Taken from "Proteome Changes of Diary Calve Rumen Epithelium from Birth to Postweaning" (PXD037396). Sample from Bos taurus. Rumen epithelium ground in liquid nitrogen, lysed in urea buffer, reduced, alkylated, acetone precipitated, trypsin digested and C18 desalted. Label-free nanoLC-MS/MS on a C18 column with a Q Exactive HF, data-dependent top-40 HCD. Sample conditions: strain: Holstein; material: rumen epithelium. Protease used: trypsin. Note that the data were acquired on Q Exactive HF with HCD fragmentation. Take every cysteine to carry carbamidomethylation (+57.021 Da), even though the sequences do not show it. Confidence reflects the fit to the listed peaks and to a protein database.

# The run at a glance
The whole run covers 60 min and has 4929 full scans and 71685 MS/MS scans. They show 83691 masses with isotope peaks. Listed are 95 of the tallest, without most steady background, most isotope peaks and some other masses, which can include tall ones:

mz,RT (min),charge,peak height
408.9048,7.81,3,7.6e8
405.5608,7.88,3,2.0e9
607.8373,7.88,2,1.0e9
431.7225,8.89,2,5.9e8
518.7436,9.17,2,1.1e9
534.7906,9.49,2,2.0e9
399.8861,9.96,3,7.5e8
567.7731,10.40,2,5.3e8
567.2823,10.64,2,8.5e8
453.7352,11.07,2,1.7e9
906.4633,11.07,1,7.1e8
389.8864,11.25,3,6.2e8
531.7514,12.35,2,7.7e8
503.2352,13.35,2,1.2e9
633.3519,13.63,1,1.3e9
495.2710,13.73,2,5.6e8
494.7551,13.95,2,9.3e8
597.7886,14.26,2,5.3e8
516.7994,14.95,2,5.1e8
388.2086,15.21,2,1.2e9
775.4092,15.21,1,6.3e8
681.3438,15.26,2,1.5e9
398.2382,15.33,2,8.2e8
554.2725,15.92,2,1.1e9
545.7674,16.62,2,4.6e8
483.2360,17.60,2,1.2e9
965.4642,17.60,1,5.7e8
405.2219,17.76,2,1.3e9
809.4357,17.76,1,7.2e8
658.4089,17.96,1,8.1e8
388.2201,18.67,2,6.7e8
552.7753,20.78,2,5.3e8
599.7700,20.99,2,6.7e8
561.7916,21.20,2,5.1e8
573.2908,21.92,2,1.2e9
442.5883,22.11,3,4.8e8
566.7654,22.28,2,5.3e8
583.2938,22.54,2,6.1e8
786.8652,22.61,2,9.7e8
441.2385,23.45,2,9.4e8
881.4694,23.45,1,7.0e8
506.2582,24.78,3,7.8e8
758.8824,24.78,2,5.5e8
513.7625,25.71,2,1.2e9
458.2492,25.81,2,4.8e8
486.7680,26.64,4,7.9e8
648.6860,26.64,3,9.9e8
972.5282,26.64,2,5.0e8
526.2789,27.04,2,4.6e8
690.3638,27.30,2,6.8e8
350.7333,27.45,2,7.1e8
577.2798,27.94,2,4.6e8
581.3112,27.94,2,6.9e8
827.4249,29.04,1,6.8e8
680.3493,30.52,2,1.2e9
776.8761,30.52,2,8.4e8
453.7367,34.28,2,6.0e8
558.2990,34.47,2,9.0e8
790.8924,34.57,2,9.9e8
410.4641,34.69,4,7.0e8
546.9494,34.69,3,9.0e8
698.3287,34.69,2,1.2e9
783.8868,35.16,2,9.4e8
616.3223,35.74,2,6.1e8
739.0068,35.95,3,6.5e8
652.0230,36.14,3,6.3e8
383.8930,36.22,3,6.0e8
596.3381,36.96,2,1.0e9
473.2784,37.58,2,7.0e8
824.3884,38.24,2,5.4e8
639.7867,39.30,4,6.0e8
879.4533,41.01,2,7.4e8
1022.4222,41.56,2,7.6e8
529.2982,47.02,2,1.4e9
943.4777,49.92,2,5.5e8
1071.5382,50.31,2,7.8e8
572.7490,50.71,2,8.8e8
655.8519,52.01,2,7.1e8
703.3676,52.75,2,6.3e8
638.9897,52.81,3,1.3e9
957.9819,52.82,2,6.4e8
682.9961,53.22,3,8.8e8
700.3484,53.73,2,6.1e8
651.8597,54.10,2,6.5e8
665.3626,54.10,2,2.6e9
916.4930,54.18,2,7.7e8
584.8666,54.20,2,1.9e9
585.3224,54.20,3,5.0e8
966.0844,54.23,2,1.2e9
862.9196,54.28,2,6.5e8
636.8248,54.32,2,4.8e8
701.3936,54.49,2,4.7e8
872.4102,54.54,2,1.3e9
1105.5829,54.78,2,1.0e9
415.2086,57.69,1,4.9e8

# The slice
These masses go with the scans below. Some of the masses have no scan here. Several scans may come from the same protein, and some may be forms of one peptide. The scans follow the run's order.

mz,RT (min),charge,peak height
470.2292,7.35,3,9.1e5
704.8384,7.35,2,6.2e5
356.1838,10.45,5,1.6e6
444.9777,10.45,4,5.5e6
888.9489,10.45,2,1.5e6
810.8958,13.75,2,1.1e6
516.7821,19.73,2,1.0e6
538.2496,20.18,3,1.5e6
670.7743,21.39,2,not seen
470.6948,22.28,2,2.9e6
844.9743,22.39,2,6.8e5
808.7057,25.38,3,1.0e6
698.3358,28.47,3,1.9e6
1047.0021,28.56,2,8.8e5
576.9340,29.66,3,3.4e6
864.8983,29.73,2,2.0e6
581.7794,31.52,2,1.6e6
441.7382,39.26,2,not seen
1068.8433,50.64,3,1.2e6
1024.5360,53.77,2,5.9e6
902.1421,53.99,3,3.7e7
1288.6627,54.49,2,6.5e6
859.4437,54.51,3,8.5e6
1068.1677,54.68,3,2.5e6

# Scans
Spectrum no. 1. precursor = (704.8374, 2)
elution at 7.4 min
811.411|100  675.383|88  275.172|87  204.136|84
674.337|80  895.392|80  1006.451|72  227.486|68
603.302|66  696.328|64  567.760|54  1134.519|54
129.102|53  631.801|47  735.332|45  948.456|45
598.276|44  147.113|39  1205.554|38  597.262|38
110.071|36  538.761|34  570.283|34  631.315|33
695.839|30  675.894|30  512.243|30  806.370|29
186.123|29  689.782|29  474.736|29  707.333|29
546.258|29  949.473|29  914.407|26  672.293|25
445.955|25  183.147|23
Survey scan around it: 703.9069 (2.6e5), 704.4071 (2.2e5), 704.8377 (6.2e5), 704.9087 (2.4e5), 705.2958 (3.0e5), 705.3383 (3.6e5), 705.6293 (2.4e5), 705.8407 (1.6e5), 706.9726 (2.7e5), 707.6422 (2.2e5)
Peak labels: 110.071 = imm. H | 129.102 = y1-H2O | 147.113 = y1 | 186.123 = y2-H2O | 204.136 = y2 | 275.172 = y3 | 474.736 = y9^2 | 538.761 = y11^2 | 567.760 = b11^2 | 570.283 = a6 | 598.276 = b6 | 603.302 = y6 | 631.315 = y13^2 | 674.337 = y7 | 695.839 = parent-H2O^2 | 696.328 = parent-NH3^2 | 735.332 = b7 | 806.370 = b8 | 811.411 = y8 | 948.456 = y9 | 1006.451 = b10 | 1134.519 = b11 | 1205.554 = b12
Putative peptide: FGQGAHHAAEQAGK
Chance of being right: 0.99

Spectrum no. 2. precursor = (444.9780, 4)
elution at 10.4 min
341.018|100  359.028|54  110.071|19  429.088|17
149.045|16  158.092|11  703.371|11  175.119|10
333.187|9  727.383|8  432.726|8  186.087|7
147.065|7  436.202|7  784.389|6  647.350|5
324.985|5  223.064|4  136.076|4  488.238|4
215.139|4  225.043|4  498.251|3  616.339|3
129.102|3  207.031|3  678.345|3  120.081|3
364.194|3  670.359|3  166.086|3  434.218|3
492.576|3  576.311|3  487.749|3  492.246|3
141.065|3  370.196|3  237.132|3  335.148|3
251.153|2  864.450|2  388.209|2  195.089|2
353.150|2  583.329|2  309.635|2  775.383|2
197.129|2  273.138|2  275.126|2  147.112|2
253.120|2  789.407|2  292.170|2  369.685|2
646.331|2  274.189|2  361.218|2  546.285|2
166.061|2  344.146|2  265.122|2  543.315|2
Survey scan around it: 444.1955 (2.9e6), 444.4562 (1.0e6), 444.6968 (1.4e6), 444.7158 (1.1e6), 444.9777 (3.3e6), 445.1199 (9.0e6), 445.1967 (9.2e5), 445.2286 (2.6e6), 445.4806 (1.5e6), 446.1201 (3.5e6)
Peak labels: 110.071 = imm. H | 136.076 = imm. Y | 158.092 = a2 | 175.119 = y1 | 186.087 = b2 | 292.170 = y5^2 | 333.187 = y3 | 335.148 = b6-NH3^2 | 364.194 = y7^2 | 432.726 = y8^2 | 487.749 = y9-H2O^2 | 488.238 = y9-NH3^2 | 492.246 = internal TYVQ | 498.251 = y13^3 | 546.285 = y10^2 | 583.329 = y5 | 670.359 = y6 | 678.345 = y12^2 | 727.383 = y7 | 864.450 = y8
Putative peptide: NAVHTYVQHGSHLSAR
Chance of being right: 0.99

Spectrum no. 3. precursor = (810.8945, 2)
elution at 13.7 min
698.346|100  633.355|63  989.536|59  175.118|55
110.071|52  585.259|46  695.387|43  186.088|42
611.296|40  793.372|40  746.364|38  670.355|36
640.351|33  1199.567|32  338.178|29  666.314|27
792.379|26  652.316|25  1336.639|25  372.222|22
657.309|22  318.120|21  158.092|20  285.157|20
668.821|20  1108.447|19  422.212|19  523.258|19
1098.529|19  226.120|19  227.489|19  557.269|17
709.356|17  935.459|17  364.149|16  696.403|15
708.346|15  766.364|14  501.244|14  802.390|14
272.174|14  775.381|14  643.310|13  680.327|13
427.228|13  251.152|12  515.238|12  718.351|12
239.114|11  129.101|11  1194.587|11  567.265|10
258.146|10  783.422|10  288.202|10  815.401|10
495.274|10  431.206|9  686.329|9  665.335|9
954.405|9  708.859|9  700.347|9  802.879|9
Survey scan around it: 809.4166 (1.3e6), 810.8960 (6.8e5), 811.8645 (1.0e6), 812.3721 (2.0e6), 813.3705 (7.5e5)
Compared with scan 2, the neutral mass is about 156.11 Da lighter. The peaks in common include scan 2's b2. Moved by the same mass: scan 2's y5 to 427.228 (y4 here), y8 to 708.346 (y7 here).
Peak labels: 110.071 = imm. H | 158.092 = a2 | 186.088 = b2 | 285.157 = b3 | 338.178 = internal VHT | 422.212 = b4 | 427.228 = y4 | 501.244 = internal VHTY | 523.258 = b5 | 657.309 = b12-H2O^2 | 666.314 = b12^2 | 668.821 = y12^2 | 686.329 = b6 | 708.346 = y7 | 709.356 = y13-H2O^2 | 718.351 = y13^2 | 766.364 = b14^2 | 802.390 = parent-NH3^2 | 935.459 = y9 | 1098.529 = y10 | 1194.587 = b11 | 1199.567 = y11 | 1336.639 = y12
Putative peptide: NAVHTYVQHGSHLSA
Chance of being right: 0.99

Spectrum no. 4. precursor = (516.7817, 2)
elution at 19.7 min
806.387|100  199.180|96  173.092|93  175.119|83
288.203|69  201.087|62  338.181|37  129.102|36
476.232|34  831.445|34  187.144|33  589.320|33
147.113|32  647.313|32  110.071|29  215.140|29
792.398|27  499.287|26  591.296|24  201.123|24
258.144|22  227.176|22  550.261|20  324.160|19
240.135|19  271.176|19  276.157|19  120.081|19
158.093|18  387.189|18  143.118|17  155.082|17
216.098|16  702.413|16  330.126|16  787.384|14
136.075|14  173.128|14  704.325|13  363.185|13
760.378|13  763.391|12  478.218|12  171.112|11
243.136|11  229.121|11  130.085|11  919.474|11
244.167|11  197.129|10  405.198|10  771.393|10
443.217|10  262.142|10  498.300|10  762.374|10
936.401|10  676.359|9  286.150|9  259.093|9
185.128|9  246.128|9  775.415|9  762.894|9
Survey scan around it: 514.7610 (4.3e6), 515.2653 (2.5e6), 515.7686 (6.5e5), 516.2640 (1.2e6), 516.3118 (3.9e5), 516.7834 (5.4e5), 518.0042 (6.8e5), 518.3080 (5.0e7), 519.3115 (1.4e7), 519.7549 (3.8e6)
Peak labels: 129.102 = y1-H2O | 130.085 = y1-NH3 | 147.113 = y1 | 199.180 = a2 | 227.176 = b2 | 262.142 = y2 | 363.185 = y3 | 478.218 = y4 | 591.296 = y5 | 806.387 = y7 | 919.474 = y8
Putative peptide: LISQLDTDK
Chance of being right: 0.99

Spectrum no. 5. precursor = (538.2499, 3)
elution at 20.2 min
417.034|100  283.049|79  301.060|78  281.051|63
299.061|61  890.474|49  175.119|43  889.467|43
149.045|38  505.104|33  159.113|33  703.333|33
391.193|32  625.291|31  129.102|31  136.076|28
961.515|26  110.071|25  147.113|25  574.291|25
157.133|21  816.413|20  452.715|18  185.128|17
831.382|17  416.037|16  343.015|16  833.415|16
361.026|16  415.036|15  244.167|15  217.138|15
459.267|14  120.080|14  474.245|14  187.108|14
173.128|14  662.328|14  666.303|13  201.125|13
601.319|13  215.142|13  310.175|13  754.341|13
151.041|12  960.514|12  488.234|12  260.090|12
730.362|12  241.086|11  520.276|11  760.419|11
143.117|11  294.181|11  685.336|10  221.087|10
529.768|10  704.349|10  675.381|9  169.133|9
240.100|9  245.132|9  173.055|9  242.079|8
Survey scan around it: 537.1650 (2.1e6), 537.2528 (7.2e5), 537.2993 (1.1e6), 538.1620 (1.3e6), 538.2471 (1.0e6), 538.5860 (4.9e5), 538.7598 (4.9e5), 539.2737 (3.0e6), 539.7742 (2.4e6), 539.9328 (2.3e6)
Peak labels: 120.080 = imm. F | 175.119 = y1 | 391.193 = y3 | 488.234 = b4 | 601.319 = b5 | 625.291 = y5 | 730.362 = b6 | 754.341 = y6
Putative peptide: KTEELEEESFSER
Chance of being right: 0.90

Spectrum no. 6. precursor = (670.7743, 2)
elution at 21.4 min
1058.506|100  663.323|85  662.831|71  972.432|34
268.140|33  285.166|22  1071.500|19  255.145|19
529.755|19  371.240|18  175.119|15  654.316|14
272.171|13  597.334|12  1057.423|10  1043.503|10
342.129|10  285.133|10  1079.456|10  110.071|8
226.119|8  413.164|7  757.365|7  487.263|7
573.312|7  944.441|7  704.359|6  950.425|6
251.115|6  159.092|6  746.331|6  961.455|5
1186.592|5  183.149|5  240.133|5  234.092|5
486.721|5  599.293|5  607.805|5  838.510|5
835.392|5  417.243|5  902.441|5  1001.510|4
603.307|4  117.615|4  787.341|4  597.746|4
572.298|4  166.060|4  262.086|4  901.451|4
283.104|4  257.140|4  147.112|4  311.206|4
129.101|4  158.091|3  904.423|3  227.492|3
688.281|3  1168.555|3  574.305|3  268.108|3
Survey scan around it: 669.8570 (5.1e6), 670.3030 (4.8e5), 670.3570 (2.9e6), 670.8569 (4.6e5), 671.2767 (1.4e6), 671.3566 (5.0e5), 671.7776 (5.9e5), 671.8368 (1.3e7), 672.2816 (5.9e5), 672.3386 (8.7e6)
Peak labels: 158.091 = y1-NH3 | 175.119 = y1 | 234.092 = a2 | 262.086 = b2 | 417.243 = y3 | 603.307 = y5 | 704.359 = y6 | 835.392 = y7 | 950.425 = y8 | 1079.456 = y9
Putative peptide: CTEDMTADELR
Chance of being right: 0.90

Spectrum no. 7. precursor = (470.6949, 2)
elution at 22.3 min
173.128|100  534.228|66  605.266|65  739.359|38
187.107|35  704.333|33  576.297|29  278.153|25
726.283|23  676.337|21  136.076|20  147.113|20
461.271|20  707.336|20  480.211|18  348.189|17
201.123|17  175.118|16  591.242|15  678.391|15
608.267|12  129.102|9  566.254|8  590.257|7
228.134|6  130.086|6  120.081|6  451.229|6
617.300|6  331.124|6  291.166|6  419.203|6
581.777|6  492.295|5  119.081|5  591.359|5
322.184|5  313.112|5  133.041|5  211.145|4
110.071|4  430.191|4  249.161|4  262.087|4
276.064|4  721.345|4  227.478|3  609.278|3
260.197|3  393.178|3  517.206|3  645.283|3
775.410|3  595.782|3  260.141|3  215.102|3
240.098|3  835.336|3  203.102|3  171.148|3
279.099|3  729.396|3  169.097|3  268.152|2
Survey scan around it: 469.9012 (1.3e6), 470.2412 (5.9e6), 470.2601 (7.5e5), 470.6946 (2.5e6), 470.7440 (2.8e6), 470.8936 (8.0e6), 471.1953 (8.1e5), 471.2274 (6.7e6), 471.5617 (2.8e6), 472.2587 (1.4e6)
Peak labels: 120.081 = imm. F | 133.041 = imm. C(cam) | 175.118 = y1 | 187.107 = a2 | 215.102 = b2 | 322.184 = y2 | 451.229 = y3 | 566.254 = y4 | 726.283 = y5
Putative peptide: DVCDEFR
Chance of being right: 0.90

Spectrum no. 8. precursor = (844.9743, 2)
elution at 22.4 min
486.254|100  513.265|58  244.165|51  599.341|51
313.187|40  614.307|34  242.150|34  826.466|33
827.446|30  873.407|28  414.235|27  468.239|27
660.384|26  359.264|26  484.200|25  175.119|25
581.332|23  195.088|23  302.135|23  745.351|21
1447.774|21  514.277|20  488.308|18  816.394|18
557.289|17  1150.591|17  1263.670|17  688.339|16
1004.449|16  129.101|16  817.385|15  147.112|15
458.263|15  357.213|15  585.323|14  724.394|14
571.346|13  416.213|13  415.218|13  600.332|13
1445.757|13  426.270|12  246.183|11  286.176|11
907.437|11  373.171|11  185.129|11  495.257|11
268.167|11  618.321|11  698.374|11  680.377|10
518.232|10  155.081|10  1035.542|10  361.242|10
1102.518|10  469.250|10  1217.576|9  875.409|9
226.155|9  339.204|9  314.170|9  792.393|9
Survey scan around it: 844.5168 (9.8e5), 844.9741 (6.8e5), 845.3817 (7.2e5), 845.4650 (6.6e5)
Peak labels: 129.101 = y1-H2O | 147.112 = y1 | 226.155 = y2-H2O | 242.150 = b2 | 244.165 = y2 | 313.187 = b3 | 426.270 = b4 | 724.394 = y12^2 | 907.437 = y7 | 1035.542 = y8 | 1150.591 = y9 | 1263.670 = y10 | 1445.757 = b12 | 1447.774 = y12
Putative peptide: IQALLDKYNEEKPK
Chance of being right: 0.90

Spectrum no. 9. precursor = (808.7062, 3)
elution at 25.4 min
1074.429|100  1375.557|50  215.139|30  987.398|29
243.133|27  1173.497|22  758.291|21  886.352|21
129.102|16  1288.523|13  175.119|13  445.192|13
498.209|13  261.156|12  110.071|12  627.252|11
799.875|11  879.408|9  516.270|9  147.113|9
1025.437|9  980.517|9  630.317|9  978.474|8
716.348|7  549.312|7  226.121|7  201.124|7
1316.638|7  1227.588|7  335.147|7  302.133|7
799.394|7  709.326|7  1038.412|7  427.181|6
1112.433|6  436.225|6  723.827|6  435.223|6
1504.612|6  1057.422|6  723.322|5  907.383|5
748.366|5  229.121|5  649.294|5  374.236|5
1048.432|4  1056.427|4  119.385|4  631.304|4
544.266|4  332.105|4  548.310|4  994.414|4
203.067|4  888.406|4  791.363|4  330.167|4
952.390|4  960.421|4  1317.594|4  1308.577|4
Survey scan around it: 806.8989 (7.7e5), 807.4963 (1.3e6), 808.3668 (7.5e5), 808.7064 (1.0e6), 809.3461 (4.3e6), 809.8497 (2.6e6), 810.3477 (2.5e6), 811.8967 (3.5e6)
Peak labels: 110.071 = imm. H | 129.102 = y1-H2O | 147.113 = y1 | 261.156 = y2 | 374.236 = y3 | 445.192 = b7-H2O^2 | 649.294 = y5 | 723.322 = b13^2 | 723.827 = b13^2 isotope | 748.366 = y6 | 879.408 = y7 | 907.383 = b7 | 978.474 = y8 | 994.414 = b8 | 1025.437 = b18^2 | 1308.577 = b12
Putative peptide: KYQNEEDSLGGSHVMVCDINK at M+1
Chance of being right: 0.99

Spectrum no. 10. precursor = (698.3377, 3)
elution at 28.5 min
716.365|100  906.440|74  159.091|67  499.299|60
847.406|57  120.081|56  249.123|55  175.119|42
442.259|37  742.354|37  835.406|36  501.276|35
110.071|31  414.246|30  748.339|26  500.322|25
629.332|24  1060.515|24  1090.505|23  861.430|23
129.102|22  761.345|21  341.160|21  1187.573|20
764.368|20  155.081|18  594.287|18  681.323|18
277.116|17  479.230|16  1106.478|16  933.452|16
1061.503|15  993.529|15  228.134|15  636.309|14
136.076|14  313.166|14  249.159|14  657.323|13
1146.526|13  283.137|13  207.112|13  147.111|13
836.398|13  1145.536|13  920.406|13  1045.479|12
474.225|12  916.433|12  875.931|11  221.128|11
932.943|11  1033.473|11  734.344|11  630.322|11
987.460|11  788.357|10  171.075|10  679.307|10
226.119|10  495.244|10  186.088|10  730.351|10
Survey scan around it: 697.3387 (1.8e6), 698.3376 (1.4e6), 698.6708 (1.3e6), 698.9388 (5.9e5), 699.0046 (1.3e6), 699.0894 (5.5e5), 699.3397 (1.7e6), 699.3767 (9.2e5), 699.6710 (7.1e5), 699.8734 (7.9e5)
Peak labels: 110.071 = imm. H | 155.081 = internal PG | 159.091 = imm. W | 175.119 = y1 | 226.119 = internal APG | 228.134 = b3 | 341.160 = internal PGW | 414.246 = y4 | 501.276 = y5 | 594.287 = y11^2 | 629.332 = y6 | 636.309 = b7 | 716.365 = y7 | 764.368 = b8 | 788.357 = b16-NH3^2 | 835.406 = b9 | 847.406 = y8 | 906.440 = b10 | 1033.473 = y9 | 1060.515 = b12 | 1090.505 = y10 | 1187.573 = y11
Putative peptide: GAVEAAHQAAPGWMSQSPAAR
Chance of being right: 0.99

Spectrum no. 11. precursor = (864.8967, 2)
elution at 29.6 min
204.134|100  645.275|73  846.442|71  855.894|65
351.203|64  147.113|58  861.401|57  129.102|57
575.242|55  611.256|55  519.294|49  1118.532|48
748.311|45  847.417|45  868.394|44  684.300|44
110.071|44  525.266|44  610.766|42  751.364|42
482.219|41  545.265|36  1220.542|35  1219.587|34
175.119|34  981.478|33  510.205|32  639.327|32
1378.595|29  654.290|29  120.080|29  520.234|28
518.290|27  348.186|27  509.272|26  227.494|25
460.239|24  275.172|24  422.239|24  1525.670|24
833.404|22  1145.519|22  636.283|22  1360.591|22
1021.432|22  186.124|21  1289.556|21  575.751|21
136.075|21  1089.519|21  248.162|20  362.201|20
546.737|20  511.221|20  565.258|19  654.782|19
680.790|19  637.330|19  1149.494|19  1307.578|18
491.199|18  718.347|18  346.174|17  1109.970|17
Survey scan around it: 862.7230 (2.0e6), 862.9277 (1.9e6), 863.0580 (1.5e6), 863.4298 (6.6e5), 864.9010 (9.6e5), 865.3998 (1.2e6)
Peak labels: 110.071 = imm. H | 120.080 = imm. F | 129.102 = y1-H2O | 147.113 = y1 | 186.124 = y2-H2O | 204.134 = y2 | 346.174 = y8-NH3^2 | 351.203 = y3 | 422.239 = y4 | 482.219 = internal HICA | 509.272 = y5 | 510.205 = b4 | 511.221 = b8^2 | 546.737 = b9^2 | 575.242 = b10^2 | 610.766 = b11^2 | 611.256 = b5 | 637.330 = y7 | 645.275 = b12-H2O^2 | 654.290 = b12^2 | 680.790 = b13-H2O^2 | 748.311 = b6 | 833.404 = a7 | 855.894 = parent-H2O^2 | 861.401 = b7 | 868.394 = y9 | 981.478 = y10 | 1021.432 = b8 | 1118.532 = y11 | 1149.494 = b10 | 1219.587 = y12 | 1220.542 = b11 | 1289.556 = b12-H2O | 1307.578 = b12 | 1360.591 = b13-H2O | 1378.595 = b13 | 1525.670 = b14
Putative peptide: [-17.0265]-QFNHTHICAGASAFGK
Chance of being right: 0.99

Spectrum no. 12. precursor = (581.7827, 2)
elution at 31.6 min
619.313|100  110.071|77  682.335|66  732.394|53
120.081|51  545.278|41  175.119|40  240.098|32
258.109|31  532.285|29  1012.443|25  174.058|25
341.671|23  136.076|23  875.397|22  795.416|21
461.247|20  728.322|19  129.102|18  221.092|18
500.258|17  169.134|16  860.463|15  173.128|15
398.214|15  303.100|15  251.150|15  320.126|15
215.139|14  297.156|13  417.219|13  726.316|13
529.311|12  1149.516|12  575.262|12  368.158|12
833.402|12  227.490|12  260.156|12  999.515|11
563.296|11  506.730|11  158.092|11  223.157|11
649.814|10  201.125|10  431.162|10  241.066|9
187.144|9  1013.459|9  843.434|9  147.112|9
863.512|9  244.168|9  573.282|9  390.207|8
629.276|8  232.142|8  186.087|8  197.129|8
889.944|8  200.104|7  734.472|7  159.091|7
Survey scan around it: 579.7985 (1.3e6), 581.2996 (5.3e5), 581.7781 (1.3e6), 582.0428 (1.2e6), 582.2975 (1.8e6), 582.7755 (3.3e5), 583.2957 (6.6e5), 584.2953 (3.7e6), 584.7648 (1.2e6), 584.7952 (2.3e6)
Peak labels: 158.092 = y1-NH3 | 174.058 = b1 | 175.119 = y1 | 303.100 = b2 | 390.207 = y3 | 431.162 = b3 | 461.247 = y4 | 532.285 = y5 | 619.313 = y6 | 732.394 = y7 | 843.434 = y8-NH3 | 860.463 = y8
Putative peptide: [+42.0106]-MEQLSAANTR
Chance of being right: 0.99

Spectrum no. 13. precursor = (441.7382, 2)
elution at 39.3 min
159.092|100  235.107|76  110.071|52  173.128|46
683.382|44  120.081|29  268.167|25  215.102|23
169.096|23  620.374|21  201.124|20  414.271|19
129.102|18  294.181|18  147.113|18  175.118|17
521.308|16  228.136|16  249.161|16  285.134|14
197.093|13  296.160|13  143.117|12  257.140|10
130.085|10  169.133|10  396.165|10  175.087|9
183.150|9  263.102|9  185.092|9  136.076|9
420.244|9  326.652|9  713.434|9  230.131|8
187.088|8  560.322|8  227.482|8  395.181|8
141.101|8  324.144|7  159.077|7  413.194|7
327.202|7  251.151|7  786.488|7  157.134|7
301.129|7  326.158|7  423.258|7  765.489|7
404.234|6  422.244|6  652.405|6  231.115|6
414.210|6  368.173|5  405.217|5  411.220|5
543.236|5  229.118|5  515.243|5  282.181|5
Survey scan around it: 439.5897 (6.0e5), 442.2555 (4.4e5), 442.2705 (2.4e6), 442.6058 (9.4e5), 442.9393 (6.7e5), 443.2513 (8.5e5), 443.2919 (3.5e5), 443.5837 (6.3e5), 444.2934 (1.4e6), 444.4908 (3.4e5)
Peak labels: 120.081 = imm. F | 129.102 = y1-H2O | 130.085 = y1-NH3 | 147.113 = y1 | 235.107 = a2 | 263.102 = b2 | 294.181 = y2 | 327.202 = internal VVQ | 405.217 = y3-NH3 | 422.244 = y3 | 521.308 = y4 | 620.374 = y5
Putative peptide: DFVVQFK
Chance of being right: 0.99

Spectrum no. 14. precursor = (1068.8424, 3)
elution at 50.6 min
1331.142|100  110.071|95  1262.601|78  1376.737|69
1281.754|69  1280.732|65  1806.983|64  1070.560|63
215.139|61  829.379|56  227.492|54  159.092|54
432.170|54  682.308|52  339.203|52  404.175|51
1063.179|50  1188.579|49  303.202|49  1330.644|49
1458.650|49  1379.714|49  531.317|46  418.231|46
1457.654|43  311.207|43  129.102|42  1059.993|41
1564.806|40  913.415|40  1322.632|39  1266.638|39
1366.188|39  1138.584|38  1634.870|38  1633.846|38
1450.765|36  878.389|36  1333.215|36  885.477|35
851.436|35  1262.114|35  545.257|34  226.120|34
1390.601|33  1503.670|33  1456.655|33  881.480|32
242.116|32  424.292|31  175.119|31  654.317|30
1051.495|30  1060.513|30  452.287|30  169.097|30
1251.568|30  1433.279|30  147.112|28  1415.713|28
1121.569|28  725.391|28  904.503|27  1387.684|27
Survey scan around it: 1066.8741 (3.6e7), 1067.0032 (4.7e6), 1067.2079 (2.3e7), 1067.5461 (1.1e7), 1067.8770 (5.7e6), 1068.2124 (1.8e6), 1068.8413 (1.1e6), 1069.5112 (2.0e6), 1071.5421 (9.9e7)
Peak labels: 110.071 = imm. H | 129.102 = y1-H2O | 147.112 = y1 | 159.092 = imm. W | 303.202 = y3 | 404.175 = a4 | 418.231 = y4 | 432.170 = b4 | 531.317 = y5 | 545.257 = b5 | 654.317 = a6 | 682.308 = b6 | 829.379 = b7 | 851.436 = y15^2 | 881.480 = y8 | 913.415 = b16^2 | 1063.179 = parent-NH3^3 | 1121.569 = y10-NH3 | 1138.584 = y10 | 1188.579 = y21^2 | 1262.114 = y22^2 | 1266.638 = y11 | 1330.644 = y23^2 | 1331.142 = y23^2 isotope | 1379.714 = y12 | 1450.765 = y13 | 1503.670 = b13 | 1564.806 = y14
Putative peptide: GMGWIHFSSEEELHNALQQENHVIDGVK
Chance of being right: 0.99

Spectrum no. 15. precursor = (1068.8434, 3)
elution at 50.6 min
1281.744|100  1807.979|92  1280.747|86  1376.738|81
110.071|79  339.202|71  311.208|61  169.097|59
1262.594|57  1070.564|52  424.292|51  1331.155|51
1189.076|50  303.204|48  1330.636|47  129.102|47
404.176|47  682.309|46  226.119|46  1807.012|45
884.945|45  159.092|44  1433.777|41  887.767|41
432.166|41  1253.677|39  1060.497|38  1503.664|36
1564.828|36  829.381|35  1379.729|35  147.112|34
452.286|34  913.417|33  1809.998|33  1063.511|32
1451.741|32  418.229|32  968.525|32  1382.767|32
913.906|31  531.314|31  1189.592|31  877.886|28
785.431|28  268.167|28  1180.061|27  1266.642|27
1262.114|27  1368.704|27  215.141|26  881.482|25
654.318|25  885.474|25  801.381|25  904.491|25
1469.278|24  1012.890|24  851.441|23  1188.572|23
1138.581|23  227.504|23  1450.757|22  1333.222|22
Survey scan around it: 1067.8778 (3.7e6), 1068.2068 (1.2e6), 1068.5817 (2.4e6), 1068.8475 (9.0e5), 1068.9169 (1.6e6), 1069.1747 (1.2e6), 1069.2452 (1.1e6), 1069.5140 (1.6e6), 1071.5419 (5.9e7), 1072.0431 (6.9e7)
Same precursor as scan 14 and at about the same time. Recurring here: that scan's y11, y12, y13, y14, y15^2, y21^2, y22^2 and y23^2.
Peak labels: 110.071 = imm. H | 129.102 = y1-H2O | 147.112 = y1 | 159.092 = imm. W | 303.204 = y3 | 404.176 = a4 | 418.229 = y4 | 432.166 = b4 | 531.314 = y5 | 654.318 = a6 | 682.309 = b6 | 801.381 = a7 | 829.381 = b7 | 851.441 = y15^2 | 877.886 = b15^2 | 881.482 = y8 | 913.417 = b16^2 | 1138.581 = y10 | 1180.061 = y21-NH3^2 | 1188.572 = y21^2 | 1189.076 = y21^2 isotope | 1262.114 = y22^2 | 1266.642 = y11 | 1330.636 = y23^2 | 1379.729 = y12 | 1450.757 = y13 | 1503.664 = b13 | 1564.828 = y14
Putative peptide: GMGWIHFSSEEELHNALQQENHVIDGVK
Chance of being right: 0.99

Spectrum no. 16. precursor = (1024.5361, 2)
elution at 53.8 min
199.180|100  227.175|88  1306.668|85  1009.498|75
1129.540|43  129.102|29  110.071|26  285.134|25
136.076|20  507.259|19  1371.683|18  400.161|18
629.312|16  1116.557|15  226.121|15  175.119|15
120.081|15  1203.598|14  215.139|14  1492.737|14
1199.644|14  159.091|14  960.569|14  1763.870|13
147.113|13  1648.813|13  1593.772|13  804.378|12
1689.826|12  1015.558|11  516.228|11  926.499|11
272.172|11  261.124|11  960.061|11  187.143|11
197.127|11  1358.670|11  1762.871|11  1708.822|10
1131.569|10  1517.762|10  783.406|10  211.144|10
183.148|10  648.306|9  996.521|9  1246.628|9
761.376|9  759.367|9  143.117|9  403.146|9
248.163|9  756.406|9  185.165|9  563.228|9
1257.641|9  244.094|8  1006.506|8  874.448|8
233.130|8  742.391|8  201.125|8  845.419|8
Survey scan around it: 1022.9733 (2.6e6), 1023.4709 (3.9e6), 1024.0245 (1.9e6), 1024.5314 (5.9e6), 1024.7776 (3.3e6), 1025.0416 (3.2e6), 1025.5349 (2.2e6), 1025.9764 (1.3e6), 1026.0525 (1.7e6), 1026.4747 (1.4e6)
Peak labels: 129.102 = y1-H2O | 136.076 = imm. Y | 147.113 = y1 | 183.148 = internal IP-CO | 199.180 = a2 | 201.125 = internal SI | 211.144 = internal IP | 227.175 = b2 | 403.146 = internal DTGE | 507.259 = y4 | 742.391 = b7 | 783.406 = y6 | 1009.498 = y8 | 1306.668 = y11 | 1492.737 = y13 | 1593.772 = y14 | 1708.822 = y15
Putative peptide: ILIDTGEPSIPEYISCLK
Chance of being right: 0.99

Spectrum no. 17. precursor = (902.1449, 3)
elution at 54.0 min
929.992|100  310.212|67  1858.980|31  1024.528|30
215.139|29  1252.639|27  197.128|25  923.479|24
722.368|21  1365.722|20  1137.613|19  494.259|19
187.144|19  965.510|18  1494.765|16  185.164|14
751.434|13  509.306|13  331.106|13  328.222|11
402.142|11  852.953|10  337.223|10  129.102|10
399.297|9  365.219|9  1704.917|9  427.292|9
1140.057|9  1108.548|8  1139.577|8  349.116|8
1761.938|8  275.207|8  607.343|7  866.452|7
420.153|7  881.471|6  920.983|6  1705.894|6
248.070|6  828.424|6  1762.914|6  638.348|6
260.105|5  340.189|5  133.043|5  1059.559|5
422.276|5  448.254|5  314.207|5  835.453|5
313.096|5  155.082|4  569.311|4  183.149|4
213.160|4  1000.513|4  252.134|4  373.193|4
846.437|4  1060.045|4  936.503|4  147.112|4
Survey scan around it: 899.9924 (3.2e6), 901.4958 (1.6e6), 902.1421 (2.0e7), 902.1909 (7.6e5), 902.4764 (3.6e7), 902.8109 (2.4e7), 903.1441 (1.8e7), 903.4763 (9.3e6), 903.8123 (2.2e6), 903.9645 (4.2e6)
Peak labels: 129.102 = y1-H2O | 133.043 = imm. C(cam) | 147.112 = y1 | 155.082 = internal PG | 185.164 = internal LV-CO | 187.144 = a2 | 197.128 = b2-H2O | 213.160 = internal LV | 215.139 = b2 | 248.070 = internal CS | 252.134 = internal PGP | 260.105 = internal VC | 275.207 = y2 | 310.212 = b3-H2O | 314.207 = internal TLV | 328.222 = b3 | 331.106 = internal CST-H2O | 349.116 = internal CST | 365.219 = internal PGPL | 373.193 = internal LVC | 399.297 = a4 | 420.153 = internal CSTA | 422.276 = y3 | 427.292 = b4 | 494.259 = internal PGPLE | 509.306 = y4 | 569.311 = y10^2 | 607.343 = internal PGPLEL | 638.348 = y5 | 751.434 = y6 | 828.424 = b8-H2O | 846.437 = b8 | 852.953 = y15^2 | 866.452 = y7 | 881.471 = y16^2 | 920.983 = y17-H2O^2 | 923.479 = y8 | 929.992 = y17^2 | 965.510 = y18^2 | 1000.513 = b10 | 1024.528 = y9 | 1059.559 = y20^2 | 1137.613 = y10 | 1139.577 = y21^2 | 1252.639 = y11 | 1365.722 = y12 | 1494.765 = y13 | 1704.917 = y15 | 1761.938 = y16 | 1858.980 = y17
Putative peptide: LTLVCSTAPGPLELDLTGDLESFKK
Chance of being right: 0.99

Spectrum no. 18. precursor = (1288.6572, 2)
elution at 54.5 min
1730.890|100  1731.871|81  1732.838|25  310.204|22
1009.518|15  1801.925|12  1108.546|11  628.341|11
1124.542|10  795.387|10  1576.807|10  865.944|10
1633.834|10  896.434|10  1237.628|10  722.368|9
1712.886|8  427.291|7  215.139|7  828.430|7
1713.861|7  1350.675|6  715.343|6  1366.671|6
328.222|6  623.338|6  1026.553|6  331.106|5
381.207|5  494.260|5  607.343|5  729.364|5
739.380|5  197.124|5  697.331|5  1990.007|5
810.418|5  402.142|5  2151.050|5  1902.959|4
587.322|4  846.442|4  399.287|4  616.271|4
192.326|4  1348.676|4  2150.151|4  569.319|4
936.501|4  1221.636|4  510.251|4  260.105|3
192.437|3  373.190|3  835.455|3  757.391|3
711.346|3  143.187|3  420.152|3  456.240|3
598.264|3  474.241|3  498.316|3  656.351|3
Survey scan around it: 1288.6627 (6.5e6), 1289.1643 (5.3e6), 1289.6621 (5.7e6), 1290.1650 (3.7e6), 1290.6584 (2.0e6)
Relative to scan 17, this peptide measures about 128.11 Da lighter. Recurring here: that scan's b2, b3, b4 and b8. Shifted by that mass: that scan's y9 to 896.434 (y8 here), y10 to 1009.518 (y9 here), y11 to 1124.542 (y10 here), y12 to 1237.628 (y11 here), y13 to 1366.671 (y12 here).
Peak labels: 215.139 = b2 | 260.105 = internal VC | 328.222 = b3 | 373.190 = internal LVC | 420.152 = internal CSTA | 427.291 = b4 | 474.241 = internal TLVC | 494.260 = internal PGPLE | 510.251 = y4 | 587.322 = b5 | 607.343 = internal PGPLEL | 623.338 = y5 | 757.391 = b7-H2O | 795.387 = y7 | 828.430 = b8-H2O | 846.442 = b8 | 865.944 = y16^2 | 896.434 = y8 | 1009.518 = y9 | 1124.542 = y10 | 1237.628 = y11 | 1366.671 = y12 | 1576.807 = y14 | 1633.834 = y15 | 1713.861 = y16-NH3 | 1730.890 = y16 | 1801.925 = y17 | 1902.959 = y18 | 1990.007 = y19
Putative peptide: LTLVCSTAPGPLELDLTGDLESFK
Chance of being right: 0.99

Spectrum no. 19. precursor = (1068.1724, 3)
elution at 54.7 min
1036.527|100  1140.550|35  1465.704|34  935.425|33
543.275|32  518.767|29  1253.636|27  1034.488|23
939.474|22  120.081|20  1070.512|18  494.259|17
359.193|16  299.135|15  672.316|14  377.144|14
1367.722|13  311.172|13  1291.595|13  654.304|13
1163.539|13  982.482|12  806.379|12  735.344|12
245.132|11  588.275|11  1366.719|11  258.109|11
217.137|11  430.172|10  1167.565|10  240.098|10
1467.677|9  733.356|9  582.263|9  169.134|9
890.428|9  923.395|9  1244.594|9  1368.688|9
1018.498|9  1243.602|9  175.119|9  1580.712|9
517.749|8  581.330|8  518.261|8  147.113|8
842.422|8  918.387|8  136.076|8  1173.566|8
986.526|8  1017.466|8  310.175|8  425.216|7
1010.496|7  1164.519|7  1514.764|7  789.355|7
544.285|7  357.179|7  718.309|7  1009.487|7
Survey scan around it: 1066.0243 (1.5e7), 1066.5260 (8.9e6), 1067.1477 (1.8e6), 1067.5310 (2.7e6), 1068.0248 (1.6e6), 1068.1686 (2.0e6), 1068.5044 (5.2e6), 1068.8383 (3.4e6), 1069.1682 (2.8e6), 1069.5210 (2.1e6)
Peak labels: 120.081 = imm. F | 136.076 = imm. Y | 147.113 = y1 | 240.098 = internal EQ-H2O | 258.109 = internal EQ | 299.135 = internal PSN | 311.172 = b3 | 359.193 = y3 | 425.216 = b4 | 430.172 = internal PSNM | 494.259 = internal PPGIE | 518.767 = y10^2 | 543.275 = y5 | 588.275 = b5 | 654.304 = y6-H2O | 672.316 = y6 | 718.309 = b6-NH3 | 733.356 = y14^2 | 735.344 = b6 | 789.355 = b7-NH3 | 806.379 = b7 | 842.422 = y8 | 918.387 = b8-NH3 | 935.425 = b8 | 939.474 = y9 | 1017.466 = b9-NH3 | 1034.488 = b9 | 1036.527 = y10 | 1163.539 = b10 | 1167.565 = y11 | 1291.595 = b11 | 1465.704 = y14 | 1580.712 = y15
Putative peptide: NPVNYFAEVEQLAFDPSNMPPGIEPSPDK
Chance of being right: 0.99

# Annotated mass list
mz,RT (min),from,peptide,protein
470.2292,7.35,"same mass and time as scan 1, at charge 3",FGQGAHHAAEQAGK,SBSN
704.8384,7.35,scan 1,FGQGAHHAAEQAGK,SBSN
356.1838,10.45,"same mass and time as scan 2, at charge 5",NAVHTYVQHGSHLSAR,CAT
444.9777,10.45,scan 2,NAVHTYVQHGSHLSAR,CAT
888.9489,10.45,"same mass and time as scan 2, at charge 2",NAVHTYVQHGSHLSAR,CAT
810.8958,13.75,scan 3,NAVHTYVQHGSHLSA,CAT
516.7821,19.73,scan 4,LISQLDTDK,CALML5
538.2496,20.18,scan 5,KTEELEEESFSER,THRAP3
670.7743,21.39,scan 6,CTEDMTADELR,TARDBP
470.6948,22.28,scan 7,DVCDEFR,SPINK5
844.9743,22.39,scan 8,IQALLDKYNEEKPK,CAT
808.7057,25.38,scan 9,KYQNEEDSLGGSHVMVCDINK at M+1,COQ5
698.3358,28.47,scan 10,GAVEAAHQAAPGWMSQSPAAR,ALDH16A1
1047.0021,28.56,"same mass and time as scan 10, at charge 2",GAVEAAHQAAPGWMSQSPAAR,ALDH16A1
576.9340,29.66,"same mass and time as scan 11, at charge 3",[-17.0265]-QFNHTHICAGASAFGK,ETFA
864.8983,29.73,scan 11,[-17.0265]-QFNHTHICAGASAFGK,ETFA
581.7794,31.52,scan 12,[+42.0106]-MEQLSAANTR,SERPINB1
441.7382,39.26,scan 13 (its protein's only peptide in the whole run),DFVVQFK,BoLA-DQB (rests on one peptide)
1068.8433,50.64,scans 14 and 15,GMGWIHFSSEEELHNALQQENHVIDGVK,SLIRP
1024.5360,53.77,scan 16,ILIDTGEPSIPEYISCLK,LACTB2
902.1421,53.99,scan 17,LTLVCSTAPGPLELDLTGDLESFKK,ARHGDIA
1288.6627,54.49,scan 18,LTLVCSTAPGPLELDLTGDLESFK,ARHGDIA
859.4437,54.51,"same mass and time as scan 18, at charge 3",LTLVCSTAPGPLELDLTGDLESFK,ARHGDIA
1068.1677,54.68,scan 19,NPVNYFAEVEQLAFDPSNMPPGIEPSPDK,CAT

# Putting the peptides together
- Scans 2, 3, 8 and 19: 4 peptides of Catalase (CAT, P00432). These scans cover residues 321-349 and 493-522 of its 527 residues.
- Scans 17 and 18: 2 peptides of Rho GDP-dissociation inhibitor 1 (ARHGDIA, P19803). These scans cover residues 75-99 of its 204 residues.